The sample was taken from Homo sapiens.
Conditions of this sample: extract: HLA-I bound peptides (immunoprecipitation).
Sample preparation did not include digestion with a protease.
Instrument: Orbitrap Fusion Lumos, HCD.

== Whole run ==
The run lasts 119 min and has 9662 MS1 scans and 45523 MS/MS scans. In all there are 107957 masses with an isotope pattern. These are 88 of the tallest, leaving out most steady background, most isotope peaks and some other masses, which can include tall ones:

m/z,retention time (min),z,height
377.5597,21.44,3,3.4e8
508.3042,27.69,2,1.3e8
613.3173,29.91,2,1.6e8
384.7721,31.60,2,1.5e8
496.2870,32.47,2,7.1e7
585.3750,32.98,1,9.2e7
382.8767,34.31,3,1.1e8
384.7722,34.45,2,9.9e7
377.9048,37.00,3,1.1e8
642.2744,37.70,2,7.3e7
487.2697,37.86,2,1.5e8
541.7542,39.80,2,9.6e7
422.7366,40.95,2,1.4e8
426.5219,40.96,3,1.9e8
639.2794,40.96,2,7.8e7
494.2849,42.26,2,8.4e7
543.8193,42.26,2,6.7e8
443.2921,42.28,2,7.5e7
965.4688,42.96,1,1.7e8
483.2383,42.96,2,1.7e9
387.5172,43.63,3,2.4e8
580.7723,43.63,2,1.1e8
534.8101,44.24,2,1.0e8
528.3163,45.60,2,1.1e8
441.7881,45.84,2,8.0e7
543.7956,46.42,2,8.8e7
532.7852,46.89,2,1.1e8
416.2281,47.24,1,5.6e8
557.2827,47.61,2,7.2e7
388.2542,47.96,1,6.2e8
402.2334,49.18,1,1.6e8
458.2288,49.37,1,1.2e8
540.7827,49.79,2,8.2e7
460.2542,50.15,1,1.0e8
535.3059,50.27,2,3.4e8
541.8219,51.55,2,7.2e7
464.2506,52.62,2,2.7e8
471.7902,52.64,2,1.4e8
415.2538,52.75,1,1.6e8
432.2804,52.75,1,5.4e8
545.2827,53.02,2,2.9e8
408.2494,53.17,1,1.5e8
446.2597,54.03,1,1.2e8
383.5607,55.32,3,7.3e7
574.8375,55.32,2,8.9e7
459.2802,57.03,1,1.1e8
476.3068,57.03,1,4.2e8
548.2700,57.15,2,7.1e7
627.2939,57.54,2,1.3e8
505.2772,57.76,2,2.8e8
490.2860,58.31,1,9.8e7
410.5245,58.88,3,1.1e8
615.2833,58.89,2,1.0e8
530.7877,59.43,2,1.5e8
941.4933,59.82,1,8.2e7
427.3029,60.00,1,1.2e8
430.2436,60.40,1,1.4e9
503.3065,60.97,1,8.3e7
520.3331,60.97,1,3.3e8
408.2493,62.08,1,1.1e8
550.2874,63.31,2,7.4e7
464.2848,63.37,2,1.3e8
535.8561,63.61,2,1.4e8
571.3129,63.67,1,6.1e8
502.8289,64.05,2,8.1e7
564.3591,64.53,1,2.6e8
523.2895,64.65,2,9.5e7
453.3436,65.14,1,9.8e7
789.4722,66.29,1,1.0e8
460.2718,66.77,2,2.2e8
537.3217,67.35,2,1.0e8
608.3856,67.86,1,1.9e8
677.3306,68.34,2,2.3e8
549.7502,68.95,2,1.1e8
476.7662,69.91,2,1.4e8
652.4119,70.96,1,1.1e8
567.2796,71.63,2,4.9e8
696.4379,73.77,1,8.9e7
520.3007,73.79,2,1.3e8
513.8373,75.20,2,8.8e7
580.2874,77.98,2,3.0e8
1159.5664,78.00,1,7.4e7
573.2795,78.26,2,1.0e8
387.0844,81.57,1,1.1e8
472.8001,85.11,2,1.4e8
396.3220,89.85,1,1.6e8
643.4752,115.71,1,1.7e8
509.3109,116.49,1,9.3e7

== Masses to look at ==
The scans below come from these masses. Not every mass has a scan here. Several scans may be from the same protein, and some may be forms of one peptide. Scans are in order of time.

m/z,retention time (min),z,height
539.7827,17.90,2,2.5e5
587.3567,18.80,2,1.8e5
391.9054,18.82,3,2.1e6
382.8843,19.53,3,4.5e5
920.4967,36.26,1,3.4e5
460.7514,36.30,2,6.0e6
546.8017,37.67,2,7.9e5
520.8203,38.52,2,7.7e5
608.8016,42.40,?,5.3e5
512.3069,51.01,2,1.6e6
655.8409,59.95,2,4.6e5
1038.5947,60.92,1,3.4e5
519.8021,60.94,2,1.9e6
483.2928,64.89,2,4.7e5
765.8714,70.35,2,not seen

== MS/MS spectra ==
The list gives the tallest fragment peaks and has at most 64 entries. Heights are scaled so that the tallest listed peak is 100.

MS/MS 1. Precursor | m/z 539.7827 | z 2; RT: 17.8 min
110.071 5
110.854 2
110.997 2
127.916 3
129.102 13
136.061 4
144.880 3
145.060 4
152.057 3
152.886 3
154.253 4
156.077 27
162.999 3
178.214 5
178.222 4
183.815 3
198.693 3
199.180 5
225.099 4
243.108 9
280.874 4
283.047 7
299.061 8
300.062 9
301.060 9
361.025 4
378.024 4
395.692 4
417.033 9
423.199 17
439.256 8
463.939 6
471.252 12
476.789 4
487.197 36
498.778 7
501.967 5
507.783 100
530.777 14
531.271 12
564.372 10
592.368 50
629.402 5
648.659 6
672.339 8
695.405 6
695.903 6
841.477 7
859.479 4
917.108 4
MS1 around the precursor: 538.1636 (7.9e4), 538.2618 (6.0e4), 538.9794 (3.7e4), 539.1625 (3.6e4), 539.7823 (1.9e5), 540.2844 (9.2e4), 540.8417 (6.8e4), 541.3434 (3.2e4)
Proposed sequence: KRHGIPM(ox)SH (confidence 0.90)
Protein: Low molecular weight phosphotyrosine protein phosphatase (ACP1, P24666)
Matched peaks:
110.071 5 immonium H
110.854 2 ?
110.997 2 ?
127.916 3 ?
129.102 13 ?
136.061 4 ?
144.880 3 ?
145.060 4 ?
152.057 3 ?
152.886 3 ?
154.253 4 ?
156.077 27 y(1)
162.999 3 ?
178.214 5 ?
178.222 4 ?
183.815 3 ?
198.693 3 ?
199.180 5 ?
225.099 4 y(2)-H2O
243.108 9 y(2)
280.874 4 ?
283.047 7 ?
299.061 8 ?
300.062 9 ?
301.060 9 ?
361.025 4 ?
378.024 4 ?
395.692 4 ?
417.033 9 ?
423.199 17 y(4)-CH4SO
439.256 8 ?
463.939 6 ?
471.252 12 ?
476.789 4 ?
487.197 36 y(4)
498.778 7 ?
501.967 5 ?
507.783 100 p-CH4SO++
530.777 14 p-H2O++
531.271 12 p-NH3++
564.372 10 a(5)
592.368 50 b(5)
629.402 5 ?
648.659 6 ?
672.339 8 ?
695.405 6 ?
695.903 6 ?
841.477 7 ?
859.479 4 ?
917.108 4 ?

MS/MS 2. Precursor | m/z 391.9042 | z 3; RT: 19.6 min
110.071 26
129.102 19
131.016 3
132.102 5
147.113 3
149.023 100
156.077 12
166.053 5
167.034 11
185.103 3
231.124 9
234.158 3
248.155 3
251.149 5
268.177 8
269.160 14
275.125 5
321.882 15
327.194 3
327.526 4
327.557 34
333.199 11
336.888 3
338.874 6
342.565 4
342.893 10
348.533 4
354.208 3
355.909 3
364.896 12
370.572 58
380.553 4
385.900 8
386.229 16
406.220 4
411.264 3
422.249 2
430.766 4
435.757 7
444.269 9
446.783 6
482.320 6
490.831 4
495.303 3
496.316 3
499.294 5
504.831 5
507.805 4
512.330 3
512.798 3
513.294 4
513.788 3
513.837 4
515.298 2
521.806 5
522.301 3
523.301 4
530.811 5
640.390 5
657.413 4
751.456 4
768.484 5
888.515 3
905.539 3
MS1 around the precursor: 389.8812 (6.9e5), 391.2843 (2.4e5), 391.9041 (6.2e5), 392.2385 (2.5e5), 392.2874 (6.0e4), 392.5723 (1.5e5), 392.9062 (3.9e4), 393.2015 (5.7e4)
Proposed sequence: KRVQQKHHL (confidence 0.99)
Protein: Transcription factor MafB (MAFB, Q9Y5Q3)
Matched peaks:
110.071 26 immonium H
129.102 19 ?
131.016 3 ?
132.102 5 y(1)
147.113 3 ?
149.023 100 ?
156.077 12 ?
166.053 5 ?
167.034 11 ?
185.103 3 ?
231.124 9 ?
234.158 3 ?
248.155 3 b(4)-NH3++
251.149 5 y(2)-H2O
268.177 8 b(2)-NH3
269.160 14 y(2)
275.125 5 ?
321.882 15 ?
327.194 3 ?
327.526 4 ?
327.557 34 ?
333.199 11 ?
336.888 3 ?
338.874 6 ?
342.565 4 ?
342.893 10 ?
348.533 4 ?
354.208 3 ?
355.909 3 ?
364.896 12 ?
370.572 58 ?
380.553 4 ?
385.900 8 p-H2O+++
386.229 16 p-NH3+++
406.220 4 y(3)
411.264 3 ?
422.249 2 ?
430.766 4 ?
435.757 7 ?
444.269 9 b(7)-H2O++
446.783 6 ?
482.320 6 ?
490.831 4 ?
495.303 3 b(4)-NH3
496.316 3 ?
499.294 5 ?
504.831 5 ?
507.805 4 ?
512.330 3 b(4)
512.798 3 b(8)-H2O++
513.294 4 b(8)-NH3++
513.788 3 ?
513.837 4 ?
515.298 2 ?
521.806 5 b(8)++
522.301 3 ?
523.301 4 y(8)++
530.811 5 ?
640.390 5 b(5)
657.413 4 ?
751.456 4 b(6)-NH3
768.484 5 b(6)
888.515 3 b(7)-NH3
905.539 3 b(7)

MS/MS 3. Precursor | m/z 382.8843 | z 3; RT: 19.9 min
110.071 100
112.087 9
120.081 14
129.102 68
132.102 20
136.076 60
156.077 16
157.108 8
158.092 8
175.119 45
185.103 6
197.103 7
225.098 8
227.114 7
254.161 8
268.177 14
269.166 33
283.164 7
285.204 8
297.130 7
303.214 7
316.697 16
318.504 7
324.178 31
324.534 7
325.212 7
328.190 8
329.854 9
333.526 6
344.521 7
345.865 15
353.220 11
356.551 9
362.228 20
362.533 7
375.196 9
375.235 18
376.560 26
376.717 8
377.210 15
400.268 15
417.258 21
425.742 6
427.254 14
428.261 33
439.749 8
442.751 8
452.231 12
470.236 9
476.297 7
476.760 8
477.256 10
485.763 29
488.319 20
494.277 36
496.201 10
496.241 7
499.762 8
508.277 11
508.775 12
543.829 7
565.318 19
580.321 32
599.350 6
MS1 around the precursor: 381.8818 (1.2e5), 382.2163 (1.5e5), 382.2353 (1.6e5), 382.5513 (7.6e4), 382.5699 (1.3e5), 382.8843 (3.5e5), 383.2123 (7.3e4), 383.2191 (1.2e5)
Proposed sequence: KRKTYNSHL (confidence 0.99)
Protein: Mitochondrial outer membrane protein SLC25A46 (SLC25A46, Q96AG3)
Matched peaks:
110.071 100 immonium H
112.087 9 immonium R-NH3
120.081 14 ?
129.102 68 ?
132.102 20 y(1)
136.076 60 immonium Y
156.077 16 ?
157.108 8 ?
158.092 8 ?
175.119 45 ?
185.103 6 ?
197.103 7 ?
225.098 8 ?
227.114 7 ?
254.161 8 ?
268.177 14 b(2)-NH3
269.166 33 ?
283.164 7 ?
285.204 8 b(2)
297.130 7 ?
303.214 7 ?
316.697 16 ?
318.504 7 ?
324.178 31 ?
324.534 7 ?
325.212 7 ?
328.190 8 ?
329.854 9 ?
333.526 6 ?
344.521 7 ?
345.865 15 ?
353.220 11 ?
356.551 9 ?
362.228 20 ?
362.533 7 ?
375.196 9 ?
375.235 18 ?
376.560 26 ?
376.717 8 ?
377.210 15 p-NH3+++
400.268 15 ?
417.258 21 ?
425.742 6 ?
427.254 14 ?
428.261 33 ?
439.749 8 b(7)++
442.751 8 ?
452.231 12 y(4)-H2O
470.236 9 y(4)
476.297 7 ?
476.760 8 ?
477.256 10 ?
485.763 29 ?
488.319 20 ?
494.277 36 ?
496.201 10 ?
496.241 7 ?
499.762 8 b(8)-NH3++
508.277 11 b(8)++
508.775 12 b(8)++ 13C
543.829 7 ?
565.318 19 ?
580.321 32 ?
599.350 6 ?

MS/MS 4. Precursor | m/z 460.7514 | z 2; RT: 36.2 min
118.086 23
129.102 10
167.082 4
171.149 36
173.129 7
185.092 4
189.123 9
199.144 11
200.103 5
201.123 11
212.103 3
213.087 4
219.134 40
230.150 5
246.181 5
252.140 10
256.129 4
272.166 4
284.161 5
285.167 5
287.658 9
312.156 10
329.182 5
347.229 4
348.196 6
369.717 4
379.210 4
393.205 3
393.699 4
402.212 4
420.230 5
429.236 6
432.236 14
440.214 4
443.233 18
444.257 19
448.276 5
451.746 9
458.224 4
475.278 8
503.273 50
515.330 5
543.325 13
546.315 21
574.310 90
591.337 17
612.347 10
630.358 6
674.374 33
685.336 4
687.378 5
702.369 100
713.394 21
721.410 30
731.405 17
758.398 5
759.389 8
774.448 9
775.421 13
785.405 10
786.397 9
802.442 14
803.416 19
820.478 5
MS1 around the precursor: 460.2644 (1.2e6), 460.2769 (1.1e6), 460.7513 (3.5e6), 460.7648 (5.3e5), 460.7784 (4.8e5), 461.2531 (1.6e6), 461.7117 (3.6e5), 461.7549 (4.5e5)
Proposed sequence: RQFAAQTV (confidence 0.99)
Protein: UBX domain-containing protein 4 (UBXN4, Q92575)
Matched peaks:
118.086 23 y(1)
129.102 10 ?
167.082 4 ?
171.149 36 ?
173.129 7 ?
185.092 4 ?
189.123 9 ?
199.144 11 ?
200.103 5 internal-AQ
201.123 11 y(2)-H2O
212.103 3 ?
213.087 4 ?
219.134 40 y(2)
230.150 5 ?
246.181 5 ?
252.140 10 b(4)++
256.129 4 ?
272.166 4 ?
284.161 5 ?
285.167 5 b(2)
287.658 9 b(5)++
312.156 10 ?
329.182 5 y(3)-H2O
347.229 4 ?
348.196 6 ?
369.717 4 ?
379.210 4 ?
393.205 3 b(7)-H2O++
393.699 4 b(7)-NH3++
402.212 4 b(7)++
420.230 5 ?
429.236 6 ?
432.236 14 b(3)
440.214 4 ?
443.233 18 ?
444.257 19 ?
448.276 5 ?
451.746 9 p-H2O++
458.224 4 ?
475.278 8 a(4)
503.273 50 b(4)
515.330 5 ?
543.325 13 ?
546.315 21 a(5)
574.310 90 b(5)
591.337 17 ?
612.347 10 ?
630.358 6 ?
674.374 33 a(6)
685.336 4 b(6)-NH3
687.378 5 ?
702.369 100 b(6)
713.394 21 ?
721.410 30 ?
731.405 17 ?
758.398 5 ?
759.389 8 ?
774.448 9 ?
775.421 13 a(7)
785.405 10 b(7)-H2O
786.397 9 b(7)-NH3
802.442 14 ?
803.416 19 b(7)
820.478 5 ?
Likely interfering peptide: RSTVVSTAV (2+), giving y(2) 189.123, b(4) 444.257, b(5) 543.325, b(6) 630.358, b(7) 731.405, b(8) 802.442

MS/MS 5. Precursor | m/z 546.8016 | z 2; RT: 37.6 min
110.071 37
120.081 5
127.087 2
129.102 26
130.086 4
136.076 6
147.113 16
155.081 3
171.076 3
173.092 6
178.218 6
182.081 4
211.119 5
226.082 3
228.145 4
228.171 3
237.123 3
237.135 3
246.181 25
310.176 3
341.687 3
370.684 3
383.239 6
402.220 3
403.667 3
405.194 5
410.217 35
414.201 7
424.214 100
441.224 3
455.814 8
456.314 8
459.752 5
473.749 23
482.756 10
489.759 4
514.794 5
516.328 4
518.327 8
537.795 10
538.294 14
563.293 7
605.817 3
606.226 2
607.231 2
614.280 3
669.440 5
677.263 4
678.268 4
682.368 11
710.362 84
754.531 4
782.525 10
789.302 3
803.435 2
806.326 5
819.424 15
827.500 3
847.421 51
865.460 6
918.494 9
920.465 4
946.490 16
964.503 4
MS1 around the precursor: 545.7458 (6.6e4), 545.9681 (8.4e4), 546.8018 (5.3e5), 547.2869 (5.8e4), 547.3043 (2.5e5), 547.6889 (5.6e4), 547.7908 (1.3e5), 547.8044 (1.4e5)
Proposed sequence: ARTSFFHVK (confidence 0.99)
Protein: AP-2 complex subunit mu (AP2M1, Q96CW1)
Matched peaks:
110.071 37 immonium H
120.081 5 immonium F
127.087 2 ?
129.102 26 y(1)-H2O
130.086 4 y(1)-NH3
136.076 6 ?
147.113 16 y(1)
155.081 3 ?
171.076 3 ?
173.092 6 ?
178.218 6 ?
182.081 4 ?
211.119 5 b(2)-NH3
226.082 3 ?
228.145 4 b(2)
228.171 3 y(2)-H2O
237.123 3 ?
237.135 3 internal-HV
246.181 25 y(2)
310.176 3 ?
341.687 3 ?
370.684 3 ?
383.239 6 y(3)
402.220 3 ?
403.667 3 ?
405.194 5 ?
410.217 35 ?
414.201 7 ?
424.214 100 b(7)++
441.224 3 ?
455.814 8 ?
456.314 8 ?
459.752 5 ?
473.749 23 b(8)++
482.756 10 ?
489.759 4 ?
514.794 5 ?
516.328 4 ?
518.327 8 ?
537.795 10 p-H2O++
538.294 14 ?
563.293 7 b(5)
605.817 3 ?
606.226 2 ?
607.231 2 ?
614.280 3 ?
669.440 5 ?
677.263 4 ?
678.268 4 ?
682.368 11 a(6)
710.362 84 b(6)
754.531 4 ?
782.525 10 ?
789.302 3 ?
803.435 2 ?
806.326 5 ?
819.424 15 a(7)
827.500 3 ?
847.421 51 b(7)
865.460 6 y(7)
918.494 9 a(8)
920.465 4 ?
946.490 16 b(8)
964.503 4 ?

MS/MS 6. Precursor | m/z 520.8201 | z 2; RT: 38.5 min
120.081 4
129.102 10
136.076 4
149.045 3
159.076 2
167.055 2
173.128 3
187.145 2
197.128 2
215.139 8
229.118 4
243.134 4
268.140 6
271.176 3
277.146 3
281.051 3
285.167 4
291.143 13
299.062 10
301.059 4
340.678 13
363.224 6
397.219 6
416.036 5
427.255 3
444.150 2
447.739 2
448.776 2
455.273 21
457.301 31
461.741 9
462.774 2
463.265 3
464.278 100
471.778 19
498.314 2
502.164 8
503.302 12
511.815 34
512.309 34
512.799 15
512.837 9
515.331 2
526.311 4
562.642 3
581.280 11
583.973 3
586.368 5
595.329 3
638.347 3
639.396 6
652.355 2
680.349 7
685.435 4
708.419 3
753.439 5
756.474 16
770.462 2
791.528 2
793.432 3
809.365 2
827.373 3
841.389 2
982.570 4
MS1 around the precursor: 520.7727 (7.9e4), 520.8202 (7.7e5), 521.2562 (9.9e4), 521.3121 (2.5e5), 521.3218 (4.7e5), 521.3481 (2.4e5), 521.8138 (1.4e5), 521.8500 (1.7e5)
Proposed sequence: QRAVAINRL (confidence 0.99)
Protein: DNA-directed RNA polymerase III subunit RPC6 (POLR3F, Q9H1D9)
Matched peaks:
120.081 4 ?
129.102 10 ?
136.076 4 ?
149.045 3 ?
159.076 2 ?
167.055 2 ?
173.128 3 ?
187.145 2 ?
197.128 2 ?
215.139 8 ?
229.118 4 ?
243.134 4 ?
268.140 6 b(2)-NH3
271.176 3 y(2)-NH3
277.146 3 ?
281.051 3 ?
285.167 4 b(2)
291.143 13 ?
299.062 10 ?
301.059 4 ?
340.678 13 ?
363.224 6 ?
397.219 6 ?
416.036 5 ?
427.255 3 ?
444.150 2 ?
447.739 2 ?
448.776 2 ?
455.273 21 b(4)
457.301 31 ?
461.741 9 ?
462.774 2 ?
463.265 3 ?
464.278 100 ?
471.778 19 ?
498.314 2 a(5)
502.164 8 ?
503.302 12 ?
511.815 34 p-H2O++
512.309 34 p-NH3++
512.799 15 ?
512.837 9 ?
515.331 2 y(4)
526.311 4 b(5)
562.642 3 ?
581.280 11 ?
583.973 3 ?
586.368 5 y(5)
595.329 3 ?
638.347 3 ?
639.396 6 b(6)
652.355 2 ?
680.349 7 ?
685.435 4 y(6)
708.419 3 ?
753.439 5 b(7)
756.474 16 y(7)
770.462 2 ?
791.528 2 ?
793.432 3 ?
809.365 2 ?
827.373 3 ?
841.389 2 ?
982.570 4 ?

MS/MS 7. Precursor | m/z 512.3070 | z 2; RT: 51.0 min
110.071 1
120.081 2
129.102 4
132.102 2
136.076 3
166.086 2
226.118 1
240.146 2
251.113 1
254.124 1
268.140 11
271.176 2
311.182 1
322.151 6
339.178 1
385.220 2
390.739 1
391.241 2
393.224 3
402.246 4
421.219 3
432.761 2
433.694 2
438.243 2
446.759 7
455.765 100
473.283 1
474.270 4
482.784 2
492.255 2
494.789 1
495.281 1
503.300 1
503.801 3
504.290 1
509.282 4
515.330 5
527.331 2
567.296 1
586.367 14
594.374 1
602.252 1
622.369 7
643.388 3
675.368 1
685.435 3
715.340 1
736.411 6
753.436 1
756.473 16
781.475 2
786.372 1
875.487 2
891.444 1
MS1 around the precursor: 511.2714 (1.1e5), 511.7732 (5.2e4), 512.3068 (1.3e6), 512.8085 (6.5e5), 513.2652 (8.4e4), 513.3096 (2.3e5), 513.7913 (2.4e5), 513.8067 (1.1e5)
Compared with scan 6, the neutral mass is about 17.03 Da lighter. The peaks in common include that scan's y(4), y(5), y(6) and y(7). Shifted by that mass: scan 6's b(2) to 268.140, b(4) to 438.243, b(5) to 509.282, b(6) to 622.369, b(7) to 736.411.
Proposed sequence: (pyro)-QRAVAINRL (confidence 0.99)
Protein: DNA-directed RNA polymerase III subunit RPC6 (POLR3F, Q9H1D9)
Matched peaks:
110.071 1 ?
120.081 2 ?
129.102 4 ?
132.102 2 y(1)
136.076 3 ?
166.086 2 ?
226.118 1 ?
240.146 2 a(2)
251.113 1 b(2)-NH3
254.124 1 ?
268.140 11 b(2)
271.176 2 y(2)-NH3
311.182 1 a(3)
322.151 6 b(3)-NH3
339.178 1 b(3)
385.220 2 y(3)-NH3
390.739 1 ?
391.241 2 ?
393.224 3 ?
402.246 4 y(3)
421.219 3 b(4)-NH3
432.761 2 ?
433.694 2 ?
438.243 2 b(4)
446.759 7 b(8)++
455.765 100 ?
473.283 1 ?
474.270 4 ?
482.784 2 ?
492.255 2 b(5)-NH3
494.789 1 ?
495.281 1 ?
503.300 1 p-H2O++
503.801 3 ?
504.290 1 ?
509.282 4 b(5)
515.330 5 y(4)
527.331 2 ?
567.296 1 ?
586.367 14 y(5)
594.374 1 a(6)
602.252 1 ?
622.369 7 b(6)
643.388 3 ?
675.368 1 ?
685.435 3 y(6)
715.340 1 ?
736.411 6 b(7)
753.436 1 ?
756.473 16 y(7)
781.475 2 ?
786.372 1 ?
875.487 2 b(8)-NH3
891.444 1 ?

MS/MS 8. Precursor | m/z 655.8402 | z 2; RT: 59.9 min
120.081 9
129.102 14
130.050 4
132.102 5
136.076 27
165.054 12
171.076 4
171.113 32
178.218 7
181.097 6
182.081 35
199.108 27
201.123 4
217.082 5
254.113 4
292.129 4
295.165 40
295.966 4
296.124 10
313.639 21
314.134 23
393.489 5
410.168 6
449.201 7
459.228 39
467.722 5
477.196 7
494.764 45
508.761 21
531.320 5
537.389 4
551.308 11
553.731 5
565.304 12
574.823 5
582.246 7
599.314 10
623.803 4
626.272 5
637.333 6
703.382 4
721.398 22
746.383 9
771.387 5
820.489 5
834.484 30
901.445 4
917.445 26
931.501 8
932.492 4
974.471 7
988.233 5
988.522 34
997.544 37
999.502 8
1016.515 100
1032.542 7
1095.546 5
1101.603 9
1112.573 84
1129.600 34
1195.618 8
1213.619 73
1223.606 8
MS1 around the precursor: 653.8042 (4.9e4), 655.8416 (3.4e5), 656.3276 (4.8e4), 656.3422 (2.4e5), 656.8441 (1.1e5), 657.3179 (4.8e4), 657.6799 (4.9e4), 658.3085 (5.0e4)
Proposed sequence: PTDYIRNGVLY (confidence 0.99)
Protein: GRAM domain-containing protein 4 (GRAMD4, Q6IC98)
Matched peaks:
120.081 9 ?
129.102 14 ?
130.050 4 ?
132.102 5 ?
136.076 27 immonium Y
165.054 12 ?
171.076 4 ?
171.113 32 a(2)
178.218 7 ?
181.097 6 b(2)-H2O
182.081 35 y(1)
199.108 27 b(2)
201.123 4 ?
217.082 5 internal-TD
254.113 4 ?
292.129 4 ?
295.165 40 y(2)
295.966 4 ?
296.124 10 b(3)-H2O
313.639 21 ?
314.134 23 b(3)
393.489 5 ?
410.168 6 ?
449.201 7 a(4)
459.228 39 b(8)++
467.722 5 ?
477.196 7 b(4)
494.764 45 ?
508.761 21 b(9)++
531.320 5 ?
537.389 4 ?
551.308 11 ?
553.731 5 ?
565.304 12 ?
574.823 5 ?
582.246 7 ?
599.314 10 ?
623.803 4 ?
626.272 5 ?
637.333 6 ?
703.382 4 ?
721.398 22 y(6)
746.383 9 b(6)
771.387 5 ?
820.489 5 ?
834.484 30 y(7)
901.445 4 ?
917.445 26 b(8)
931.501 8 ?
932.492 4 ?
974.471 7 ?
988.233 5 ?
988.522 34 a(9)
997.544 37 y(8)
999.502 8 ?
1016.515 100 b(9)
1032.542 7 ?
1095.546 5 y(9)-NH3
1101.603 9 a(10)
1112.573 84 y(9)
1129.600 34 b(10)
1195.618 8 y(10)-H2O
1213.619 73 y(10)
1223.606 8 ?

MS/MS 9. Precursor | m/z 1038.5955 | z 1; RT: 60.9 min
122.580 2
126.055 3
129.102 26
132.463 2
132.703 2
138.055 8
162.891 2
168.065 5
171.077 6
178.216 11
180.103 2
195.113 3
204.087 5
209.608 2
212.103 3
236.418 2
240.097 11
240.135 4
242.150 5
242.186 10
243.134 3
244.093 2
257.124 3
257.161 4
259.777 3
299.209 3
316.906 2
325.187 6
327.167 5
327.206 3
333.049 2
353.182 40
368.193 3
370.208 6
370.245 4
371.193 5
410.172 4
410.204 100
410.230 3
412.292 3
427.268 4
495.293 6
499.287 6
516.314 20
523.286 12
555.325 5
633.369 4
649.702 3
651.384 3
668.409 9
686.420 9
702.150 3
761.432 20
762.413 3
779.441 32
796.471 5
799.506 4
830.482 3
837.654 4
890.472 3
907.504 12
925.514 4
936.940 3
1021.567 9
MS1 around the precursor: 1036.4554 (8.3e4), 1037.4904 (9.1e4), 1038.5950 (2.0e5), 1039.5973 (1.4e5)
Proposed sequence: (pyro)-QQLGLKQQI (confidence 0.99)
Protein: COP9 signalosome complex subunit 7a (COPS7A, Q9UBW8)
Matched peaks:
122.580 2 ?
126.055 3 ?
129.102 26 ?
132.463 2 ?
132.703 2 ?
138.055 8 ?
162.891 2 ?
168.065 5 ?
171.077 6 ?
178.216 11 ?
180.103 2 ?
195.113 3 ?
204.087 5 ?
209.608 2 ?
212.103 3 a(2)
236.418 2 ?
240.097 11 b(2)
240.135 4 ?
242.150 5 y(2)-H2O
242.186 10 internal-LK
243.134 3 ?
244.093 2 ?
257.124 3 internal-QQ
257.161 4 internal-KQ
259.777 3 ?
299.209 3 internal-GLK
316.906 2 ?
325.187 6 a(3)
327.167 5 ?
327.206 3 ?
333.049 2 ?
353.182 40 b(3)
368.193 3 ?
370.208 6 y(3)-H2O
370.245 4 internal-LKQ
371.193 5 ?
410.172 4 ?
410.204 100 b(4)
410.230 3 ?
412.292 3 internal-LGLK
427.268 4 internal-GLKQ
495.293 6 a(5)
499.287 6 y(4)-NH3
516.314 20 y(4)
523.286 12 b(5)
555.325 5 ?
633.369 4 b(6)-H2O
649.702 3 ?
651.384 3 b(6)
668.409 9 ?
686.420 9 y(6)
702.150 3 ?
761.432 20 b(7)-H2O
762.413 3 b(7)-NH3
779.441 32 b(7)
796.471 5 ?
799.506 4 y(7)
830.482 3 ?
837.654 4 ?
890.472 3 b(8)-NH3
907.504 12 b(8)
925.514 4 ?
936.940 3 ?
1021.567 9 p-NH3

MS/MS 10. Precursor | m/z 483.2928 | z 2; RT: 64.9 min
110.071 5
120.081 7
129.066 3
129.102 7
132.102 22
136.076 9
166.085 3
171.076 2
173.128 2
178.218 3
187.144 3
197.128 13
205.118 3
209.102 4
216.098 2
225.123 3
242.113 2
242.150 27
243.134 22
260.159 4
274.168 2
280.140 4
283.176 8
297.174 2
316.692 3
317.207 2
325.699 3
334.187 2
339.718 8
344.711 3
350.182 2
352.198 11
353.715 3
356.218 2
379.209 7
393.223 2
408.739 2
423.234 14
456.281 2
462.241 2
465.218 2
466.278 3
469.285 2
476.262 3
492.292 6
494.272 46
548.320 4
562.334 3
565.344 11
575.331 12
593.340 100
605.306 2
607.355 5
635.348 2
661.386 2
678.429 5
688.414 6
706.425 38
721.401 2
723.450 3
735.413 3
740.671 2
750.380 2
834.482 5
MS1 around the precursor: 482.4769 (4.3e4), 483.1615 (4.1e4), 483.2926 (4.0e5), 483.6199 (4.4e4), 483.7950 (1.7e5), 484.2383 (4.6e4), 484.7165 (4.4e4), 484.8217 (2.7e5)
Proposed sequence: TLHAAVLQI (confidence 0.99)
Protein: Mitochondrial outer membrane protein SLC25A46 (SLC25A46, Q96AG3)
Matched peaks:
110.071 5 immonium H
120.081 7 ?
129.066 3 ?
129.102 7 ?
132.102 22 y(1)
136.076 9 ?
166.085 3 ?
171.076 2 ?
173.128 2 ?
178.218 3 ?
187.144 3 a(2)
197.128 13 b(2)-H2O
205.118 3 ?
209.102 4 internal-HA
216.098 2 ?
225.123 3 ?
242.113 2 ?
242.150 27 y(2)-H2O
243.134 22 y(2)-NH3
260.159 4 y(2)
274.168 2 ?
280.140 4 internal-HAA
283.176 8 ?
297.174 2 b(6)++
316.692 3 ?
317.207 2 ?
325.699 3 ?
334.187 2 b(3)-H2O
339.718 8 ?
344.711 3 b(7)-H2O++
350.182 2 ?
352.198 11 b(3)
353.715 3 b(7)++
356.218 2 y(3)-NH3
379.209 7 internal-HAAV
393.223 2 internal-LHAA
408.739 2 b(8)-H2O++
423.234 14 b(4)
456.281 2 ?
462.241 2 ?
465.218 2 ?
466.278 3 a(5)
469.285 2 ?
476.262 3 b(5)-H2O
492.292 6 ?
494.272 46 b(5)
548.320 4 ?
562.334 3 ?
565.344 11 a(6)
575.331 12 b(6)-H2O
593.340 100 b(6)
605.306 2 ?
607.355 5 ?
635.348 2 ?
661.386 2 ?
678.429 5 a(7)
688.414 6 b(7)-H2O
706.425 38 b(7)
721.401 2 ?
723.450 3 ?
735.413 3 ?
740.671 2 ?
750.380 2 ?
834.482 5 b(8)

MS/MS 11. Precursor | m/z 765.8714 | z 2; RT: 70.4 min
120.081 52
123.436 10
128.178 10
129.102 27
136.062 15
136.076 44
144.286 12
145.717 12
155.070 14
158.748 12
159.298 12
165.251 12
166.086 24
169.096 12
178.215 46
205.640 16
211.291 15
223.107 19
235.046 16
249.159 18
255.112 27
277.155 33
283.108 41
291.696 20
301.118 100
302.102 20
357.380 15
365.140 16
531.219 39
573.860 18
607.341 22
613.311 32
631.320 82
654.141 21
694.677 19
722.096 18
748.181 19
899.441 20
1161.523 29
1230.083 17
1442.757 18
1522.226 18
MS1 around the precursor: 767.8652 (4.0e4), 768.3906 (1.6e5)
Proposed sequence: no confident match

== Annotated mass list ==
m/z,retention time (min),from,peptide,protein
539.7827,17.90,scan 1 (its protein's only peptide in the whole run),KRHGIPM(ox)SH,ACP1 (rests on one peptide)
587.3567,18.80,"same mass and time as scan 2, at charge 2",KRVQQKHHL,MAFB
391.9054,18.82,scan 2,KRVQQKHHL,MAFB
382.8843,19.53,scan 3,KRKTYNSHL,SLC25A46
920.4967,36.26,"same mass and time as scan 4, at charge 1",RQFAAQTV,UBXN4
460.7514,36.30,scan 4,RQFAAQTV,UBXN4
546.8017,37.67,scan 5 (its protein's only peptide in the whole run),ARTSFFHVK,AP2M1 (rests on one peptide)
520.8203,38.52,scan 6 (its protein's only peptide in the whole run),QRAVAINRL,POLR3F (rests on one peptide)
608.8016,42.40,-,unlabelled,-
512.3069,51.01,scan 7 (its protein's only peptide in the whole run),(pyro)-QRAVAINRL,POLR3F (rests on one peptide)
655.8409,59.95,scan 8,PTDYIRNGVLY,GRAMD4
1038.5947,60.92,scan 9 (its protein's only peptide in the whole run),(pyro)-QQLGLKQQI,COPS7A (rests on one peptide)
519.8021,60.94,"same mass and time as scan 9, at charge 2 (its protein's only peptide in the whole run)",(pyro)-QQLGLKQQI,COPS7A (rests on one peptide)
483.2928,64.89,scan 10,TLHAAVLQI,SLC25A46
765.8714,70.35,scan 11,unlabelled,-

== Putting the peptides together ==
- Scans 3 and 10: 2 peptides of Mitochondrial outer membrane protein SLC25A46 (SLC25A46, Q96AG3). These scans cover residues 291-299 and 397-405 of its 418 residues.